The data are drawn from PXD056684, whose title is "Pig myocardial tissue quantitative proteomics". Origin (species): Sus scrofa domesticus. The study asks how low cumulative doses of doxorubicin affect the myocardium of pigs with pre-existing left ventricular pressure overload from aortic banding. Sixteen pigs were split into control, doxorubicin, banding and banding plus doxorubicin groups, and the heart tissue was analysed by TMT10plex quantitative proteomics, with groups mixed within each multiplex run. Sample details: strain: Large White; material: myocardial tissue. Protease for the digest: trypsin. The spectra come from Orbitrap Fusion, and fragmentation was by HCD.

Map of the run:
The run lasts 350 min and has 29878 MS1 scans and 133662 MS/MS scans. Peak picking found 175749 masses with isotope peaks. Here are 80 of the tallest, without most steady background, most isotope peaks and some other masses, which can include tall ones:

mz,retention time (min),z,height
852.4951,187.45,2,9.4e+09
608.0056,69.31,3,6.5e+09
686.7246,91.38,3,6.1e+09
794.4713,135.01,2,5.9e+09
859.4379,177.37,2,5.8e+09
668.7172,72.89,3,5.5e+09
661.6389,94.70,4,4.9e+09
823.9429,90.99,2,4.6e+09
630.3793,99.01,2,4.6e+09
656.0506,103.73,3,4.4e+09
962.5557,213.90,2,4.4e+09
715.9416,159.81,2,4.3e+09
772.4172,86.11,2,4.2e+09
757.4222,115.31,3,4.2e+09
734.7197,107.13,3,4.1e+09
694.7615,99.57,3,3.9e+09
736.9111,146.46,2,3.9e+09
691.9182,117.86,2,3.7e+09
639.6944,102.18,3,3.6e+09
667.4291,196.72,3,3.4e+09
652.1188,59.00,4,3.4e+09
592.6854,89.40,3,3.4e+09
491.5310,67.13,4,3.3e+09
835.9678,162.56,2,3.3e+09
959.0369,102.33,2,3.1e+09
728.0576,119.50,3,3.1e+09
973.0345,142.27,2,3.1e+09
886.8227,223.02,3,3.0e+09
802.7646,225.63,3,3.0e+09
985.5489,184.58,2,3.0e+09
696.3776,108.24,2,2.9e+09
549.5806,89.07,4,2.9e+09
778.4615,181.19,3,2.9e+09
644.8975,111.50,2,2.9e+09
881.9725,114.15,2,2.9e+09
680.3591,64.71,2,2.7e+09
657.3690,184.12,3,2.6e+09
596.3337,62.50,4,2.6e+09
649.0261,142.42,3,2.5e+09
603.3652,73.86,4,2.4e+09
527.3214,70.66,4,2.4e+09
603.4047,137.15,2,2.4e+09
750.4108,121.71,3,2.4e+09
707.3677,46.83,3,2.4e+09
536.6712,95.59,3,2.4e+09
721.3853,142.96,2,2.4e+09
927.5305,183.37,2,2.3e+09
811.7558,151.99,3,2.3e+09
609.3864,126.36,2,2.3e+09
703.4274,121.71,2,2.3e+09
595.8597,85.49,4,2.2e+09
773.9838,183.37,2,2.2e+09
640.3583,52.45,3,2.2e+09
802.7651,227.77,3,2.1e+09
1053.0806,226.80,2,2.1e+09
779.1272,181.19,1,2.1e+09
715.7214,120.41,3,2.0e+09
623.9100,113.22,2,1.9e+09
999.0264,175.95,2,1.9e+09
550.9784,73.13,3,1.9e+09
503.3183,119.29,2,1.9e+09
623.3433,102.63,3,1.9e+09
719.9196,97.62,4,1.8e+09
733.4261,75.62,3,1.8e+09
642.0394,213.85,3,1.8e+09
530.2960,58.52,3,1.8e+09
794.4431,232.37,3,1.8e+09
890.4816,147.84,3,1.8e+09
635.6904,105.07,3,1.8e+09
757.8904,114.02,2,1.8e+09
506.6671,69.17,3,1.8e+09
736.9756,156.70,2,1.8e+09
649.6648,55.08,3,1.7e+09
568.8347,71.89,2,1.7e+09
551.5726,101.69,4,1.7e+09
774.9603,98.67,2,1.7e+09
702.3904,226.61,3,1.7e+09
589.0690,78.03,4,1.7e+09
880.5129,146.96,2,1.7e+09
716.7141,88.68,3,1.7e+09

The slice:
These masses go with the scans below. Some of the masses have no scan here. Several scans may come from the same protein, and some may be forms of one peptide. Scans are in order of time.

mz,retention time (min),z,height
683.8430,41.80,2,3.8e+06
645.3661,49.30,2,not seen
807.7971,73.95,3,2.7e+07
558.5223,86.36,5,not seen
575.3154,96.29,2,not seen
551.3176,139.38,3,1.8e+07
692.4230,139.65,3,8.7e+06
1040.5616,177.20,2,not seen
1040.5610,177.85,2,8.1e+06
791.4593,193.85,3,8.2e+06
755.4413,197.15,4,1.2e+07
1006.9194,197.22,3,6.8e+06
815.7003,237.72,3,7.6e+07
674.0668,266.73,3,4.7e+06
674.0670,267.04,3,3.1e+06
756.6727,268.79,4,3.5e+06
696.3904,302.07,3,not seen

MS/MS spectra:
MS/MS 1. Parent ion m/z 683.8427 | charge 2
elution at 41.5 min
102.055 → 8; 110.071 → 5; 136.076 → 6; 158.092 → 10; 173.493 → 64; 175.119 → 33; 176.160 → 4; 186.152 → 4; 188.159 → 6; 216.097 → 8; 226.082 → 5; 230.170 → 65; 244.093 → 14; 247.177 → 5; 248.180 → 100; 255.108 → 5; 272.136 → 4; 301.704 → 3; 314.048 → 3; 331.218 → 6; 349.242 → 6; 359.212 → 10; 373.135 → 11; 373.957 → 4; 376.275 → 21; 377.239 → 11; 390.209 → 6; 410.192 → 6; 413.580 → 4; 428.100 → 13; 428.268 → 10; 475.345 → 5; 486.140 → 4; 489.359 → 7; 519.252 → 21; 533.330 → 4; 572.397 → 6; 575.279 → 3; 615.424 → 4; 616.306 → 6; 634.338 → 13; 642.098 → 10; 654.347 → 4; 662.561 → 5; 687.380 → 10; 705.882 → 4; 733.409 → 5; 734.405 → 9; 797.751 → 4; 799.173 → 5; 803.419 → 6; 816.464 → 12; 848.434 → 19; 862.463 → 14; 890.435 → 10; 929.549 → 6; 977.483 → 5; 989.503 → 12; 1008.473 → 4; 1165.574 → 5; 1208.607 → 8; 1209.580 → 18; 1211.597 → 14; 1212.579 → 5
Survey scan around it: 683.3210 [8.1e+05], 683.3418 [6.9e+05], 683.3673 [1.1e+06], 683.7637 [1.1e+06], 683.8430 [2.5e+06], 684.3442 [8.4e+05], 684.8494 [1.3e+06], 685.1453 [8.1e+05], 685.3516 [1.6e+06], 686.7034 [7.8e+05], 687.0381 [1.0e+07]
Matches:
  (tmt)-EFQVDETNR, 0.99
Fragment matches:
imm E	102.06
y1-NH3	158.09
y1	175.12
cleaved tag	230.17
y2-NH3	272.14
a1	331.22
b1	359.21
y3	390.21
y4	519.25
b3	634.34
b4	733.41
b5	848.43
b6	977.48
y8	1008.47
Likely also present: (tmt)-FVGGSGQVTER [z=2] - b3 533.33, b6 734.41, b7 862.46, y9 890.44, y10 989.50

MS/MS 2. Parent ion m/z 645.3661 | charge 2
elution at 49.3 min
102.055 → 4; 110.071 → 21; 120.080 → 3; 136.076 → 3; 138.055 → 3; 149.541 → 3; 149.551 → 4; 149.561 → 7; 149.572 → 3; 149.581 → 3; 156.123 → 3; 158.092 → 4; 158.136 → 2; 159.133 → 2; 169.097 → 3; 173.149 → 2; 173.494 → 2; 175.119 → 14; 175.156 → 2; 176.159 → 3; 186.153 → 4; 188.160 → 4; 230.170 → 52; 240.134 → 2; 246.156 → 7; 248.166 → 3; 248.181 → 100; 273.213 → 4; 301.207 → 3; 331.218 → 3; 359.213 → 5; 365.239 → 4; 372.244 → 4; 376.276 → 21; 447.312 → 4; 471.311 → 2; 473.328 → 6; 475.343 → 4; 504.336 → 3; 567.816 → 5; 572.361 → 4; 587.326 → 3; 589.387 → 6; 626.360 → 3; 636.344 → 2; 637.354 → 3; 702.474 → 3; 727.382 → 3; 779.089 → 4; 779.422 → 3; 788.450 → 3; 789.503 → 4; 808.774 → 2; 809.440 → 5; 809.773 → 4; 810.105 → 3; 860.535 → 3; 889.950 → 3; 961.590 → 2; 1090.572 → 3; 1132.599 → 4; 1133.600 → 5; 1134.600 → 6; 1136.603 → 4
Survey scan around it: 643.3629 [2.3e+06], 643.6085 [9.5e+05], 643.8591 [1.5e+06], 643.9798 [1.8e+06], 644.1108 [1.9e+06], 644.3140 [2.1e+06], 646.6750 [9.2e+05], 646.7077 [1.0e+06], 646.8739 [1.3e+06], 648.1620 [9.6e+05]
Matches:
  (tmt)-AAVTLTEEAR, 0.90
Fragment matches:
imm E	102.06
y1-NH3	158.09
y1	175.12
cleaved tag	230.17
y2	246.16
a1	273.21
b1	301.21
b2	372.24
b3	471.31
b4	572.36

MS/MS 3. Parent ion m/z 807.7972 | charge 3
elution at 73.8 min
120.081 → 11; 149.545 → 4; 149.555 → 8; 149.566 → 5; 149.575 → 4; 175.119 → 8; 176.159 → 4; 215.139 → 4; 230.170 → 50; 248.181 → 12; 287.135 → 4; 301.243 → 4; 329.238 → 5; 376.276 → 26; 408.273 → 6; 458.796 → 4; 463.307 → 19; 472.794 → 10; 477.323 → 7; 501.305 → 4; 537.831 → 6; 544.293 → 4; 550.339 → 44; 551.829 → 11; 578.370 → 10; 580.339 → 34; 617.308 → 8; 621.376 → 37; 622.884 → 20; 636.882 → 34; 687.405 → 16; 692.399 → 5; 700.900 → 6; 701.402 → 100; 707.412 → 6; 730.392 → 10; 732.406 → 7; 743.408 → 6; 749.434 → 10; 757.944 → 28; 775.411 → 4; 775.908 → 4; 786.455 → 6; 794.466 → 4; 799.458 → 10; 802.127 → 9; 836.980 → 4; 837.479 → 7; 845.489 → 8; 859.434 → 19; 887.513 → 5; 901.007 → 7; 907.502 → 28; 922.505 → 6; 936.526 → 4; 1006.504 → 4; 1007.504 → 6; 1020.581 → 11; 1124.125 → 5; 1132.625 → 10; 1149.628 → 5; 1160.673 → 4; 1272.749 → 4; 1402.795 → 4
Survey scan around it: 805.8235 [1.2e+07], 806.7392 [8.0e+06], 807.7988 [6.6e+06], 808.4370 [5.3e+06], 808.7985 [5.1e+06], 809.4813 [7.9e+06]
Matches:
  (tmt)-VK(tmt)EEGTGLELTGQASSK(tmt), 0.98
Fragment matches:
int(LT)	215.14
cleaved tag	230.17
int(TGQ)	287.14
a1	301.24
b1	329.24
y1	376.28
b3^2	408.27
y2	463.31
b4^2	472.79
b5^2	501.31
y3	550.34
b6^2	551.83
b7^2	580.34
y4	621.38
b8^2	636.88
b9-H2O^2	692.40
b9^2	701.40
y5-NH3	732.41
y5	749.43
b10^2	757.94
b11-H2O^2	799.46
precursor-NH3^3	802.13
b12^2	836.98
b12^2+i	837.48
b13^2	901.01
y7	907.50
b14^2	936.53
y8	1020.58
y9	1149.63
b8	1272.75
Likely also present: (tmt)-SENGLEFTSSGSANTETTK(tmt) [z=3] - y2 477.32, y3 578.37, b4 617.31, y4 707.41, b5 730.39, b6 859.43, y6 922.51, b7 1006.50

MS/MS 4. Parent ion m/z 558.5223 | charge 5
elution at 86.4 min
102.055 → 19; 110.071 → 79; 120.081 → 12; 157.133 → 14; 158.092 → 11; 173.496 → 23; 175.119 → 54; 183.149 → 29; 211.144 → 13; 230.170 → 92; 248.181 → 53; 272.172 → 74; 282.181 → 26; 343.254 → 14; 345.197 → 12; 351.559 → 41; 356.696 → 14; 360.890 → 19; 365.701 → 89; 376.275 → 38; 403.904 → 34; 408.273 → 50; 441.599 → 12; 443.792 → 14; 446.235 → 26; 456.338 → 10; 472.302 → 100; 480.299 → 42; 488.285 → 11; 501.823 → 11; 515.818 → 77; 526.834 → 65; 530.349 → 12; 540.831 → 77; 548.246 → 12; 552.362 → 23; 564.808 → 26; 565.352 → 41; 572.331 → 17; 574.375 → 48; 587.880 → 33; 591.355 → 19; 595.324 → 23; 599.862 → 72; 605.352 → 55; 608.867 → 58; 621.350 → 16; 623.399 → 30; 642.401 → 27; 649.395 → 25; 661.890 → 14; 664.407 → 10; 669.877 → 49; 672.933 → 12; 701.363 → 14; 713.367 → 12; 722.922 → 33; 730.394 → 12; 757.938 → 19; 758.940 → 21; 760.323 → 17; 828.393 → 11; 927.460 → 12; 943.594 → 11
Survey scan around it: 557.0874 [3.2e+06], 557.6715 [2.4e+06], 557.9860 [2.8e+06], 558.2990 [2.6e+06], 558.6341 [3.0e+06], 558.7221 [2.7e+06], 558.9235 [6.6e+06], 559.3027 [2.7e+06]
Matches:
  (tmt)-K(tmt)LDAGHELQPLAIVDQRPSSR, 0.99
Fragment matches:
imm E	102.06
imm H	110.07
y1-NH3	158.09
y1	175.12
cleaved tag	230.17
int(PLA)	282.18
y6-H2O^2	356.70
b6^3	360.89
y6^2	365.70
b7^3	403.90
b3^2	408.27
b8^3	441.60
b4^2	443.79
y4	446.24
b5^2	472.30
b6^2	540.83
y10^2	564.81
b7^2	605.35
y11^2	621.35
b8^2	661.89
y12^2	669.88
y6-NH3	713.37
y6	730.39
y7-NH3	828.39
y8-NH3	927.46
b5	943.59

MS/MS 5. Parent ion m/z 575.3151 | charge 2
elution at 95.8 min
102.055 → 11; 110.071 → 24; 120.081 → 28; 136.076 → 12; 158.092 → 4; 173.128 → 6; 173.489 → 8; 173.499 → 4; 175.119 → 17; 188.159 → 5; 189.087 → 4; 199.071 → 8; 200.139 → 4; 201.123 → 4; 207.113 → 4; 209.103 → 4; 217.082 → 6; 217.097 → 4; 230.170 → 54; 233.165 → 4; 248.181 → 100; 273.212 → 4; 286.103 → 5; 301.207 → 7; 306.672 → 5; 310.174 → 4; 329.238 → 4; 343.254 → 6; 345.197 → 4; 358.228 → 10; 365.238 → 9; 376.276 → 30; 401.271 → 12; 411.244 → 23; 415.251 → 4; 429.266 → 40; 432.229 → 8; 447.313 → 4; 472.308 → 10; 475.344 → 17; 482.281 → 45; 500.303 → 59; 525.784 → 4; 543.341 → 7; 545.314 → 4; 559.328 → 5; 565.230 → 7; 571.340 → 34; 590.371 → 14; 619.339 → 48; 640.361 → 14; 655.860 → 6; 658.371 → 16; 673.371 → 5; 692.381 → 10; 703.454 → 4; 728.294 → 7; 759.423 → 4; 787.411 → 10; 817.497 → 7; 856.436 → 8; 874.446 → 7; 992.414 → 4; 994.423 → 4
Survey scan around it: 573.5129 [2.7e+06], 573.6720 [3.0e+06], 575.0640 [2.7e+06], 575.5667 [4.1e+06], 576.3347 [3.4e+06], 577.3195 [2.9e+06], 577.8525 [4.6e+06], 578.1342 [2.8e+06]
Matches: unknown

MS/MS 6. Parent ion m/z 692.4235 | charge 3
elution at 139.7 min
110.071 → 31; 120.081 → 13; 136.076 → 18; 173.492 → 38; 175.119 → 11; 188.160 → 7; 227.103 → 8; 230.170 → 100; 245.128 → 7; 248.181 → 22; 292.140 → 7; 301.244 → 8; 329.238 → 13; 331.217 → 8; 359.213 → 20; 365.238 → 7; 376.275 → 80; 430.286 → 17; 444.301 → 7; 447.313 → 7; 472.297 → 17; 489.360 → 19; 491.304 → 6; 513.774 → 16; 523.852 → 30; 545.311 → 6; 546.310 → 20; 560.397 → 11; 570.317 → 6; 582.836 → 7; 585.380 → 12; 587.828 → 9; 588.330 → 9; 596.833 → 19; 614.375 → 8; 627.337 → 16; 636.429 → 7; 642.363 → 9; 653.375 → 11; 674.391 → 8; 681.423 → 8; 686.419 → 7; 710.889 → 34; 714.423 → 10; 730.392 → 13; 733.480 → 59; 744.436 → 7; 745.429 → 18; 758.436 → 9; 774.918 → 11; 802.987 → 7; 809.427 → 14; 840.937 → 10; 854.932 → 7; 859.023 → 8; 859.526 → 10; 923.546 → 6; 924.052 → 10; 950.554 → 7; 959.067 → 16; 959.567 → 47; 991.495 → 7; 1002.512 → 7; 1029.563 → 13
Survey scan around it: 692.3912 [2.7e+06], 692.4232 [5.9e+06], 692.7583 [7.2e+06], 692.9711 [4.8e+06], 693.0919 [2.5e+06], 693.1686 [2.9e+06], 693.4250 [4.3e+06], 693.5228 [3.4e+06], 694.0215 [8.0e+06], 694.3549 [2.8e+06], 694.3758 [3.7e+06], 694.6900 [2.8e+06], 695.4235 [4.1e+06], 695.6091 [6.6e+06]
Matches:
  (tmt)-ELLESLDK(tmt)EAIK(tmt), 0.99
Fragment matches:
cleaved tag	230.17
a1	331.22
b1	359.21
y1	376.28
a2	444.30
b2	472.30
y2	489.36
y5^2	523.85
y3	560.40
b3	585.38
y8^2	681.42
precursor-H2O^3	686.42
b4	714.42
b9^2	758.44
y11^2	859.02
y11^2+i	859.53
b7	1029.56

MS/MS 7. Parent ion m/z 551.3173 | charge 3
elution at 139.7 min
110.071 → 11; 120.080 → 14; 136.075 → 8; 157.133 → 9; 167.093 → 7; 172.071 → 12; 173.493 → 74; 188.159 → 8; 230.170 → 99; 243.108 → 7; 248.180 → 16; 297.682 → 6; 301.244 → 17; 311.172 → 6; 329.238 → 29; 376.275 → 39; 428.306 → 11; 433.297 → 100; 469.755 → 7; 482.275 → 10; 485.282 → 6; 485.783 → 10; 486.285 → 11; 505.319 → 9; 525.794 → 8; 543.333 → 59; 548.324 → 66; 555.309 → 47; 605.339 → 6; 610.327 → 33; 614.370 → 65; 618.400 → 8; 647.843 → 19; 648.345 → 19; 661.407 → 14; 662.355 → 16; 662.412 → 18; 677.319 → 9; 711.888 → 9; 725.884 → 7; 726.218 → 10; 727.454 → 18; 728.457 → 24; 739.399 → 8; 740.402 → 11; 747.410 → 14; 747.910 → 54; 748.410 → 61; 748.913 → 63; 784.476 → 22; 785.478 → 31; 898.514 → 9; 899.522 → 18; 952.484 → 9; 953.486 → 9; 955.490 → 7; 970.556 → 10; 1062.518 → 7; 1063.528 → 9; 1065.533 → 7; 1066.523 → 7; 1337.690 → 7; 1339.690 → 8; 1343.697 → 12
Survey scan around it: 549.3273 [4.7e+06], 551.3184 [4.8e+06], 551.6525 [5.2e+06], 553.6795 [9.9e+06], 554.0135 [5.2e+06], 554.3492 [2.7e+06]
Matches:
  (tmt)-VVSIFGNTGDGK(tmt), 0.98
Fragment matches:
imm F	120.08
cleaved tag	230.17
a1	301.24
b1	329.24
y1	376.28
b2	428.31
y2	433.30
y3	548.32
y4	605.34
y11^2	662.36

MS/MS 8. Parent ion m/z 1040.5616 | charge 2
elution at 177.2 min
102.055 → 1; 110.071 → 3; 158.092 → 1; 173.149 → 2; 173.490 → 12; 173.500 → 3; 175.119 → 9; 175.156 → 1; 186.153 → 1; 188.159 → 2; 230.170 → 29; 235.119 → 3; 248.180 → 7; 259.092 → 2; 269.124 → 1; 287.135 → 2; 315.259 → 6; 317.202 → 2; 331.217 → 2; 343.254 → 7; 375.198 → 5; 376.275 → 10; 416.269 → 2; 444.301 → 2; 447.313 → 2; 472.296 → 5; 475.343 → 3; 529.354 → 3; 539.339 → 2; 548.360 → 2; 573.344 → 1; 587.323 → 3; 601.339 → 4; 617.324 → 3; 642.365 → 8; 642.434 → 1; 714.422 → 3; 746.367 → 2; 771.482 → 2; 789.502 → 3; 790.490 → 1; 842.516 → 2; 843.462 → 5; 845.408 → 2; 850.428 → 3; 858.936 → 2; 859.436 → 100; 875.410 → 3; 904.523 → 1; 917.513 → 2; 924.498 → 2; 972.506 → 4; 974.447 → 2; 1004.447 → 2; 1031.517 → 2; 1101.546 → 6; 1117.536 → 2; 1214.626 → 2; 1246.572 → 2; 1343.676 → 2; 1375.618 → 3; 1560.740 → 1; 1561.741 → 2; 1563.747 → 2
Matches:
  (tmt)-LEEEEISSEEISVK(tmt) selected as M+1, 0.75
Fragment matches:
imm E	102.06
cleaved tag	230.17
int(EE)	259.09
a1	315.26
b1	343.25
y1	376.28
a2	444.30
b2	472.30
y2	475.34
a3	573.34
b3	601.34
b6	972.51

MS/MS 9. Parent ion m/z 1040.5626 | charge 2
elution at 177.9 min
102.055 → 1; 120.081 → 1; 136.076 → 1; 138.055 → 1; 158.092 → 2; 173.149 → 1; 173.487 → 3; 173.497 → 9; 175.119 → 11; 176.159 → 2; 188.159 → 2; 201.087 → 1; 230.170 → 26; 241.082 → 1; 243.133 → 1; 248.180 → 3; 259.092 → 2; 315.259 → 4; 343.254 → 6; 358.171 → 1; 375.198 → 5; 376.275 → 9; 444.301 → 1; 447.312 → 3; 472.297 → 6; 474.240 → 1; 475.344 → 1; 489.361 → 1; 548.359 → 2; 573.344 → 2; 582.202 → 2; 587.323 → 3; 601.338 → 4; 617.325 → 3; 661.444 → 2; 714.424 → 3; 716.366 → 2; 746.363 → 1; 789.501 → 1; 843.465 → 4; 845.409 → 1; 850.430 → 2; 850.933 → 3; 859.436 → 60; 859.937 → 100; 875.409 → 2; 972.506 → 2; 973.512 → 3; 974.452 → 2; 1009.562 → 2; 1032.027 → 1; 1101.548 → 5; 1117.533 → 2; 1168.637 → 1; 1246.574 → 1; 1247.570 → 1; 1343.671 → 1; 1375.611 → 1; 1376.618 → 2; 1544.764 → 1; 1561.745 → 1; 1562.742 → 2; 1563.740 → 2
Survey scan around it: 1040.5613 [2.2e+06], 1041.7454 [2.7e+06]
Matches:
  (tmt)-LEEEEISSEEISVK(tmt) selected as M+1, 0.99
Fragment matches:
imm E	102.06
cleaved tag	230.17
int(EE-H2O)	241.08
int(EI)	243.13
int(EE)	259.09
a1	315.26
b1	343.25
y1	376.28
a2	444.30
b2	472.30
y2	475.34
a3	573.34
b3	601.34
y13-H2O^2	859.94
b6	972.51
b6+i	973.51

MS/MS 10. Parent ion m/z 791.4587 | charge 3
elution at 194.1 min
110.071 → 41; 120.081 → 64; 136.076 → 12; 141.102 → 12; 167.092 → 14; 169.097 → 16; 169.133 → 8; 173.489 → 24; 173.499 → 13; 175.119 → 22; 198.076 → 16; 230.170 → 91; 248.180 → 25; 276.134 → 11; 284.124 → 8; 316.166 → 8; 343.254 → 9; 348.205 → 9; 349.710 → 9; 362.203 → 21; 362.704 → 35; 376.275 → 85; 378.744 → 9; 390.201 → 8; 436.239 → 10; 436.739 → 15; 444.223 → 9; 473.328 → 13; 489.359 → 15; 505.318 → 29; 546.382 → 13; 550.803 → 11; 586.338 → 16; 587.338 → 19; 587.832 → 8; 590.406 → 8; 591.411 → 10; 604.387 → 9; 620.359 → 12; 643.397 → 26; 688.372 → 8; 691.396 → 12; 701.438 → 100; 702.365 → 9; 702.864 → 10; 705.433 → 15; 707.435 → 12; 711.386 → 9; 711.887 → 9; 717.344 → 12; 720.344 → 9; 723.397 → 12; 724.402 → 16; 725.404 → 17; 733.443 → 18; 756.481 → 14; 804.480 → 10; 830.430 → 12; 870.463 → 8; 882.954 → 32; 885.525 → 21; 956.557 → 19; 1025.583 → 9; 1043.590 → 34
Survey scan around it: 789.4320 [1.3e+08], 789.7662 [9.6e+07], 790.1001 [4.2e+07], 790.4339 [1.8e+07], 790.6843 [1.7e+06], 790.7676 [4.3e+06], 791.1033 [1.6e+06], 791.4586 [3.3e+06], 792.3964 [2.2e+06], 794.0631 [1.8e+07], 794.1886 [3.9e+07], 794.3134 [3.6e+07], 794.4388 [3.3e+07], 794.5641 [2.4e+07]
Matches:
  (tmt)-VSVQLEASPAFQAIPVEK(tmt) selected as M+1, 0.99
Fragment matches:
imm F	120.08
cleaved tag	230.17
int(PAF)	316.17
y1	376.28
int(PAFQ)	444.22
y2	505.32
y3	604.39
b4	643.40
y4	701.44
b5	756.48
b6	885.53
b7	956.56
b8-H2O	1025.58
b8	1043.59

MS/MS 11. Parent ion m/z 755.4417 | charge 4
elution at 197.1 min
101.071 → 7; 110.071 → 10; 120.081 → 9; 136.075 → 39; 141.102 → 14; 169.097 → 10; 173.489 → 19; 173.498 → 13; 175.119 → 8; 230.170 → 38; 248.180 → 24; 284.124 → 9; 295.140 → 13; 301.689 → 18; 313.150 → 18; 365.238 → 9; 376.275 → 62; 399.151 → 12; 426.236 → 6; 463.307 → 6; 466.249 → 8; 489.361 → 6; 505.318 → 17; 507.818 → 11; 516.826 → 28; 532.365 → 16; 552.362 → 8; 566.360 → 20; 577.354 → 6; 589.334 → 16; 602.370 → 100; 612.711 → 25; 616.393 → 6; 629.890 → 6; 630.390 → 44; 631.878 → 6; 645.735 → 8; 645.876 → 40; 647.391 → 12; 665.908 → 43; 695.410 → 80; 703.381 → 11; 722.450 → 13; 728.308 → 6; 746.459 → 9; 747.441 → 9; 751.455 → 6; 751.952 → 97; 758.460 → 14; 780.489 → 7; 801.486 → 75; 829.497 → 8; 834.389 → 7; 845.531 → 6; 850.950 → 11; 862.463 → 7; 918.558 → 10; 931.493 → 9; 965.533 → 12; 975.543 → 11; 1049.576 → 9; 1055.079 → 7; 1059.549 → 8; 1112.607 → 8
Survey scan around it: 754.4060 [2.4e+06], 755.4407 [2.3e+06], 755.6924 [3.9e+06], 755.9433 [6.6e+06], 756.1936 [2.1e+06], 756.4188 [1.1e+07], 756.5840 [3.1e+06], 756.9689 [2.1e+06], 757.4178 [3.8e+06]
Matches:
  (tmt)-DSK(tmt)PQYLVLVPSQLYAGVPEK(tmt), 0.99
Fragment matches:
imm Q	101.07
imm Y	136.08
cleaved tag	230.17
int(PSQ-H2O)	295.14
y3^2	301.69
int(PSQ)	313.15
y1	376.28
int(PSQL)	426.24
y2	505.32
b6^2	589.33
y3	602.37
b7^2	645.88
b8^2	695.41
b9^2	751.95
y5	758.46
b10^2	801.49
y6	829.50
y7-NH3	975.54

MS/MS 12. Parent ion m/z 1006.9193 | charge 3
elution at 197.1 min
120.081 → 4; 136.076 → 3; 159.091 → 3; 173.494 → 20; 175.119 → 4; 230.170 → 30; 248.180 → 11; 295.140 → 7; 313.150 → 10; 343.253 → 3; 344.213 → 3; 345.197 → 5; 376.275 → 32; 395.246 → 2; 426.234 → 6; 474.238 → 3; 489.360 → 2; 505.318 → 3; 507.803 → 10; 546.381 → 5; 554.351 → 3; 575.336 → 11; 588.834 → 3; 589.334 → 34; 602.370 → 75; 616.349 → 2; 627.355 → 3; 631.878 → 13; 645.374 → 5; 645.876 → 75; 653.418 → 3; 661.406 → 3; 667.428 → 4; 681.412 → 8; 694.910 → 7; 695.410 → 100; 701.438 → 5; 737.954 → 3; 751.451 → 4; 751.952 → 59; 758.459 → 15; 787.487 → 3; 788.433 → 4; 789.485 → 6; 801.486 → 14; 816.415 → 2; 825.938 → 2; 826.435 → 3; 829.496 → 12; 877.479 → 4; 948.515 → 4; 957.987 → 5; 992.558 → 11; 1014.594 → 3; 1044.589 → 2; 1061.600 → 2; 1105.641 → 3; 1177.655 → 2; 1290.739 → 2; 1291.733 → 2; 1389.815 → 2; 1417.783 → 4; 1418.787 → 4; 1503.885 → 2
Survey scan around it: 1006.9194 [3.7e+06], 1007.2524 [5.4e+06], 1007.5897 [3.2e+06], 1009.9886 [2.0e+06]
Same neutral mass as scan 11, in a different charge state and at about the same time. Recurring here: scan 11's b8^2, b9^2, b10^2, y1, y2, y3, y5 and y6.
Matches:
  (tmt)-DSK(tmt)PQYLVLVPSQLYAGVPEK(tmt), 0.99
Fragment matches:
imm Y	136.08
cleaved tag	230.17
int(PSQ-H2O)	295.14
int(PSQ)	313.15
b1	345.20
y1	376.28
b3^2	395.25
int(PSQL)	426.23
y2	505.32
b5^2	507.80
b6^2	589.33
y3	602.37
b7^2	645.88
b8^2	695.41
y4	701.44
b9^2	751.95
y5	758.46
b3	789.49
b10^2	801.49
y6	829.50
y7	992.56
b5	1014.59
y8	1105.64
b6	1177.66
b7	1290.74
b7+i	1291.73
b8	1389.82
y11	1417.78
y11+i	1418.79

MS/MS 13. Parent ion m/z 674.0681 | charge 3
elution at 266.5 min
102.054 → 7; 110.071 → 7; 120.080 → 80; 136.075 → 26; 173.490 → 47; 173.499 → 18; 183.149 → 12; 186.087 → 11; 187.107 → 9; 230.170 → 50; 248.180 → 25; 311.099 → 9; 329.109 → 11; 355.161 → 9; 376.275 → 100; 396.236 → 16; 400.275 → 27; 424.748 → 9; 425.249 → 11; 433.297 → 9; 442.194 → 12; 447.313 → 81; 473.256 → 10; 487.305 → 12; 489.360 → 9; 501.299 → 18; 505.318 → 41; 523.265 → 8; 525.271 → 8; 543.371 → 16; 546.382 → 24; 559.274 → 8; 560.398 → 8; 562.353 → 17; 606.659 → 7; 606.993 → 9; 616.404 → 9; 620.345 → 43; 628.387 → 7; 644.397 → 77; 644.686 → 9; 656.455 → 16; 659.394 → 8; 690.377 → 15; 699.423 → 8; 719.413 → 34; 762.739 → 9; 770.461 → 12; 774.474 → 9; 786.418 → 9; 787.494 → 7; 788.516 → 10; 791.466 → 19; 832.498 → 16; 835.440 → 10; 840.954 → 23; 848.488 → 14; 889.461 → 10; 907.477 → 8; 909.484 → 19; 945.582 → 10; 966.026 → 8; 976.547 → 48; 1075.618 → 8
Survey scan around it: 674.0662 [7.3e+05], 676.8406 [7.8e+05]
Matches:
  (tmt)-GLPFFGQVLLVDEK(tmt), 0.99
Fragment matches:
imm E	102.05
imm F	120.08
int(GQ)	186.09
cleaved tag	230.17
y1	376.28
b2	400.28
y2-H2O	487.31
y2	505.32
a4	616.40
y3	620.35
b4	644.40
y4	719.41
b5	791.47
y5	832.50
b6	848.49
y6	945.58
b7	976.55
b8	1075.62

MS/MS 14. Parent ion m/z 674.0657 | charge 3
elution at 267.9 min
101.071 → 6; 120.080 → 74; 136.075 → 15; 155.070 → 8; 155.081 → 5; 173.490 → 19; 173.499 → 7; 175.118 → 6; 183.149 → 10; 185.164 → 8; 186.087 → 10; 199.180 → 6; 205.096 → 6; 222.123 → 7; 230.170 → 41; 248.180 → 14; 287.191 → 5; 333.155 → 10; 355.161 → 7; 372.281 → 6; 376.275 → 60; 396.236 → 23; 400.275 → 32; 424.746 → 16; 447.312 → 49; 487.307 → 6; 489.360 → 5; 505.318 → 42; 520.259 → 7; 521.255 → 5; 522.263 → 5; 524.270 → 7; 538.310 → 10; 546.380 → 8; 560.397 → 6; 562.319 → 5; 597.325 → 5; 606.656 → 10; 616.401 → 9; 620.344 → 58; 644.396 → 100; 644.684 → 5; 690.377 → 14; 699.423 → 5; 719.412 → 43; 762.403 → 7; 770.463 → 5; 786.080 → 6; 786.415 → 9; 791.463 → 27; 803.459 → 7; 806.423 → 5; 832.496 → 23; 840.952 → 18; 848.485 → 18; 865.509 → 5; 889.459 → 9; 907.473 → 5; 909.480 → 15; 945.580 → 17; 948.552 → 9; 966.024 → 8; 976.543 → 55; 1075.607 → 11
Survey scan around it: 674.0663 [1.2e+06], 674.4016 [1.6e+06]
The same precursor as scan 13. Shared peaks include scan 13's b7, b8, y1, y2, y3, y4, y5 and y6.
Matches:
  (tmt)-GLPFFGQVLLVDEK(tmt), 0.99
Fragment matches:
imm Q	101.07
imm F	120.08
int(GQ)	186.09
int(FG)	205.10
cleaved tag	230.17
b1	287.19
int(FGQ)	333.16
a2	372.28
y1	376.28
b2	400.28
y2-H2O	487.31
y2	505.32
a4	616.40
y3	620.34
b4	644.40
y4	719.41
b5	791.46
y5	832.50
b6	848.49
y6	945.58
a7	948.55
b7	976.54
b8	1075.61

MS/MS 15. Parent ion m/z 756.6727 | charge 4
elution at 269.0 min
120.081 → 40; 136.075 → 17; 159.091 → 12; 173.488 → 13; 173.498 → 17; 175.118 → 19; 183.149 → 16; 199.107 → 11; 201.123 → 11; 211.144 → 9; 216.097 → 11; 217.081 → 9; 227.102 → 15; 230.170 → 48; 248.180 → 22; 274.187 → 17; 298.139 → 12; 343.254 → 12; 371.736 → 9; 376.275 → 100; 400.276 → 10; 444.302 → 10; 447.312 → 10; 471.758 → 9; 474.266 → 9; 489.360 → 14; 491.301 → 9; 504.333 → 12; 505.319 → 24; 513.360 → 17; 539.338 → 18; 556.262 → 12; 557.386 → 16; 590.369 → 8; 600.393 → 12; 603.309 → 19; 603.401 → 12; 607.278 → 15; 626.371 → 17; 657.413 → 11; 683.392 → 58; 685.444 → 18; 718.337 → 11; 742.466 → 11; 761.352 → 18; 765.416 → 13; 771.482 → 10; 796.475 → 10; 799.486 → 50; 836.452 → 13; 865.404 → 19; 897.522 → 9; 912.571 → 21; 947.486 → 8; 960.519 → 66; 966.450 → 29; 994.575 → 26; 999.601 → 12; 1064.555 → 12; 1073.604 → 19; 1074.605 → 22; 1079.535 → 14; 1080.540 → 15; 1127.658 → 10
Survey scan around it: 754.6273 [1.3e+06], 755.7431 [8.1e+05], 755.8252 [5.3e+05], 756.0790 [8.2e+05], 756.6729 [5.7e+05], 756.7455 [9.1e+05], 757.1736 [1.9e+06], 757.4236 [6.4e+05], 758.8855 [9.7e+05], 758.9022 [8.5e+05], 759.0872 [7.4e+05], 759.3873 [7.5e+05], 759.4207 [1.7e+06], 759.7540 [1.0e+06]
Matches:
  (tmt)-LTLQGGLSQLSFPLSEEPTLGSYK(tmt), 0.99
Fragment matches:
imm F	120.08
imm Y	136.08
cleaved tag	230.17
b1	343.25
y1	376.28
b2	444.30
y2	539.34
int(PLSEE)	556.26
b3	557.39
y3	626.37
y4	683.39
b4	685.44
b5	742.47
y5	796.48
b6	799.49
y6	897.52
b7	912.57
y7	994.58
b8	999.60
b9	1127.66

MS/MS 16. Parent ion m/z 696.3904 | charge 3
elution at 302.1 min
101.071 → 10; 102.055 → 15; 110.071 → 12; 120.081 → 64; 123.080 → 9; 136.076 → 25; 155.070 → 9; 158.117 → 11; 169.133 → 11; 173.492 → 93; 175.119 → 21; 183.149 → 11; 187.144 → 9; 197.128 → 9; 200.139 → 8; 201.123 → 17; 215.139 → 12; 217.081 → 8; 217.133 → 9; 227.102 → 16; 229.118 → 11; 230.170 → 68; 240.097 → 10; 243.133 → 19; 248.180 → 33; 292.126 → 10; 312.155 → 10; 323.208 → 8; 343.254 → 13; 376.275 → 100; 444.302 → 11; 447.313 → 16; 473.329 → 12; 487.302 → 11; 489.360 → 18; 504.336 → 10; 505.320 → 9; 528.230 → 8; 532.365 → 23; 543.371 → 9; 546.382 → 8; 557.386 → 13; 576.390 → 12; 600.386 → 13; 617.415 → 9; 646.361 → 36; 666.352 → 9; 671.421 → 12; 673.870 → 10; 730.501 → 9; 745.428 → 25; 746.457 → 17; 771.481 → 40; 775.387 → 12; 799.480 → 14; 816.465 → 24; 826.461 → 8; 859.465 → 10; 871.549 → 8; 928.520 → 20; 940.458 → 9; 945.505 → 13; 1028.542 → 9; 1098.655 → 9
Matches:
  (tmt)-LSTDVAETLEQALQLAR, 0.99
Fragment matches:
imm Q	101.07
imm E	102.06
y1	175.12
cleaved tag	230.17
b1	343.25
y4	487.30
y5	600.39
b4	646.36
y6	671.42
b5	745.43
y7	799.48
b6	816.47
y8	928.52
b7	945.51
b8-H2O	1028.54

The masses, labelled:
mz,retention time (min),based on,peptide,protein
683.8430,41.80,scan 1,(tmt)-EFQVDETNR,Pregnancy zone protein-like (A0A8D1ADU4)
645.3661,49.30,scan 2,(tmt)-AAVTLTEEAR,DST
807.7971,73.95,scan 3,(tmt)-VK(tmt)EEGTGLELTGQASSK(tmt),Pregnancy zone protein-like (A0A8D1ADU4)
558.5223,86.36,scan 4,(tmt)-K(tmt)LDAGHELQPLAIVDQRPSSR,GJA1
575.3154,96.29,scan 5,unlabelled,-
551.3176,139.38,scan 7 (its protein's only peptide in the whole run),(tmt)-VVSIFGNTGDGK(tmt),ZFYVE1 (rests on one peptide)
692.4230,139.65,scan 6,(tmt)-ELLESLDK(tmt)EAIK(tmt),Pregnancy zone protein-like (A0A8D1ADU4)
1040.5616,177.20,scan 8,(tmt)-LEEEEISSEEISVK(tmt) selected as M+1 (uncertain),"DST, if the peptide is right"
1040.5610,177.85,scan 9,(tmt)-LEEEEISSEEISVK(tmt) selected as M+1,DST
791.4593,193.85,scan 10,(tmt)-VSVQLEASPAFQAIPVEK(tmt) selected as M+1,Pregnancy zone protein-like (A0A8D1ADU4)
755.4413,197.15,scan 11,(tmt)-DSK(tmt)PQYLVLVPSQLYAGVPEK(tmt),Pregnancy zone protein-like (A0A8D1ADU4)
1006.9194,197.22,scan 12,(tmt)-DSK(tmt)PQYLVLVPSQLYAGVPEK(tmt),Pregnancy zone protein-like (A0A8D1ADU4)
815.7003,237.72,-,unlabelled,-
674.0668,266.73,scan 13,(tmt)-GLPFFGQVLLVDEK(tmt),Pregnancy zone protein-like (A0A8D1ADU4)
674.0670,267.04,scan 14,(tmt)-GLPFFGQVLLVDEK(tmt),Pregnancy zone protein-like (A0A8D1ADU4)
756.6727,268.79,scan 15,(tmt)-LTLQGGLSQLSFPLSEEPTLGSYK(tmt),Pregnancy zone protein-like (A0A8D1ADU4)
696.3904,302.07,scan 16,(tmt)-LSTDVAETLEQALQLAR,DST

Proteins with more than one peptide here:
- Scans 1, 3, 6, 10, 11, 12, 13, 14 and 15: 7 peptides of Pregnancy zone protein-like (A0A8D1ADU4). These scans cover residues 25-45, 178-201, 324-340, 360-373, 839-856, 1179-1190 and 1302-1310 of its 1490 residues.
- Scans 2, 9 and 16: 3 peptides of Dystonin (DST, A0A8D1SRR1). These scans cover residues 1432-1445, 2844-2853 and 5654-5670 of its 7555 residues. Scan 8 may belong here too.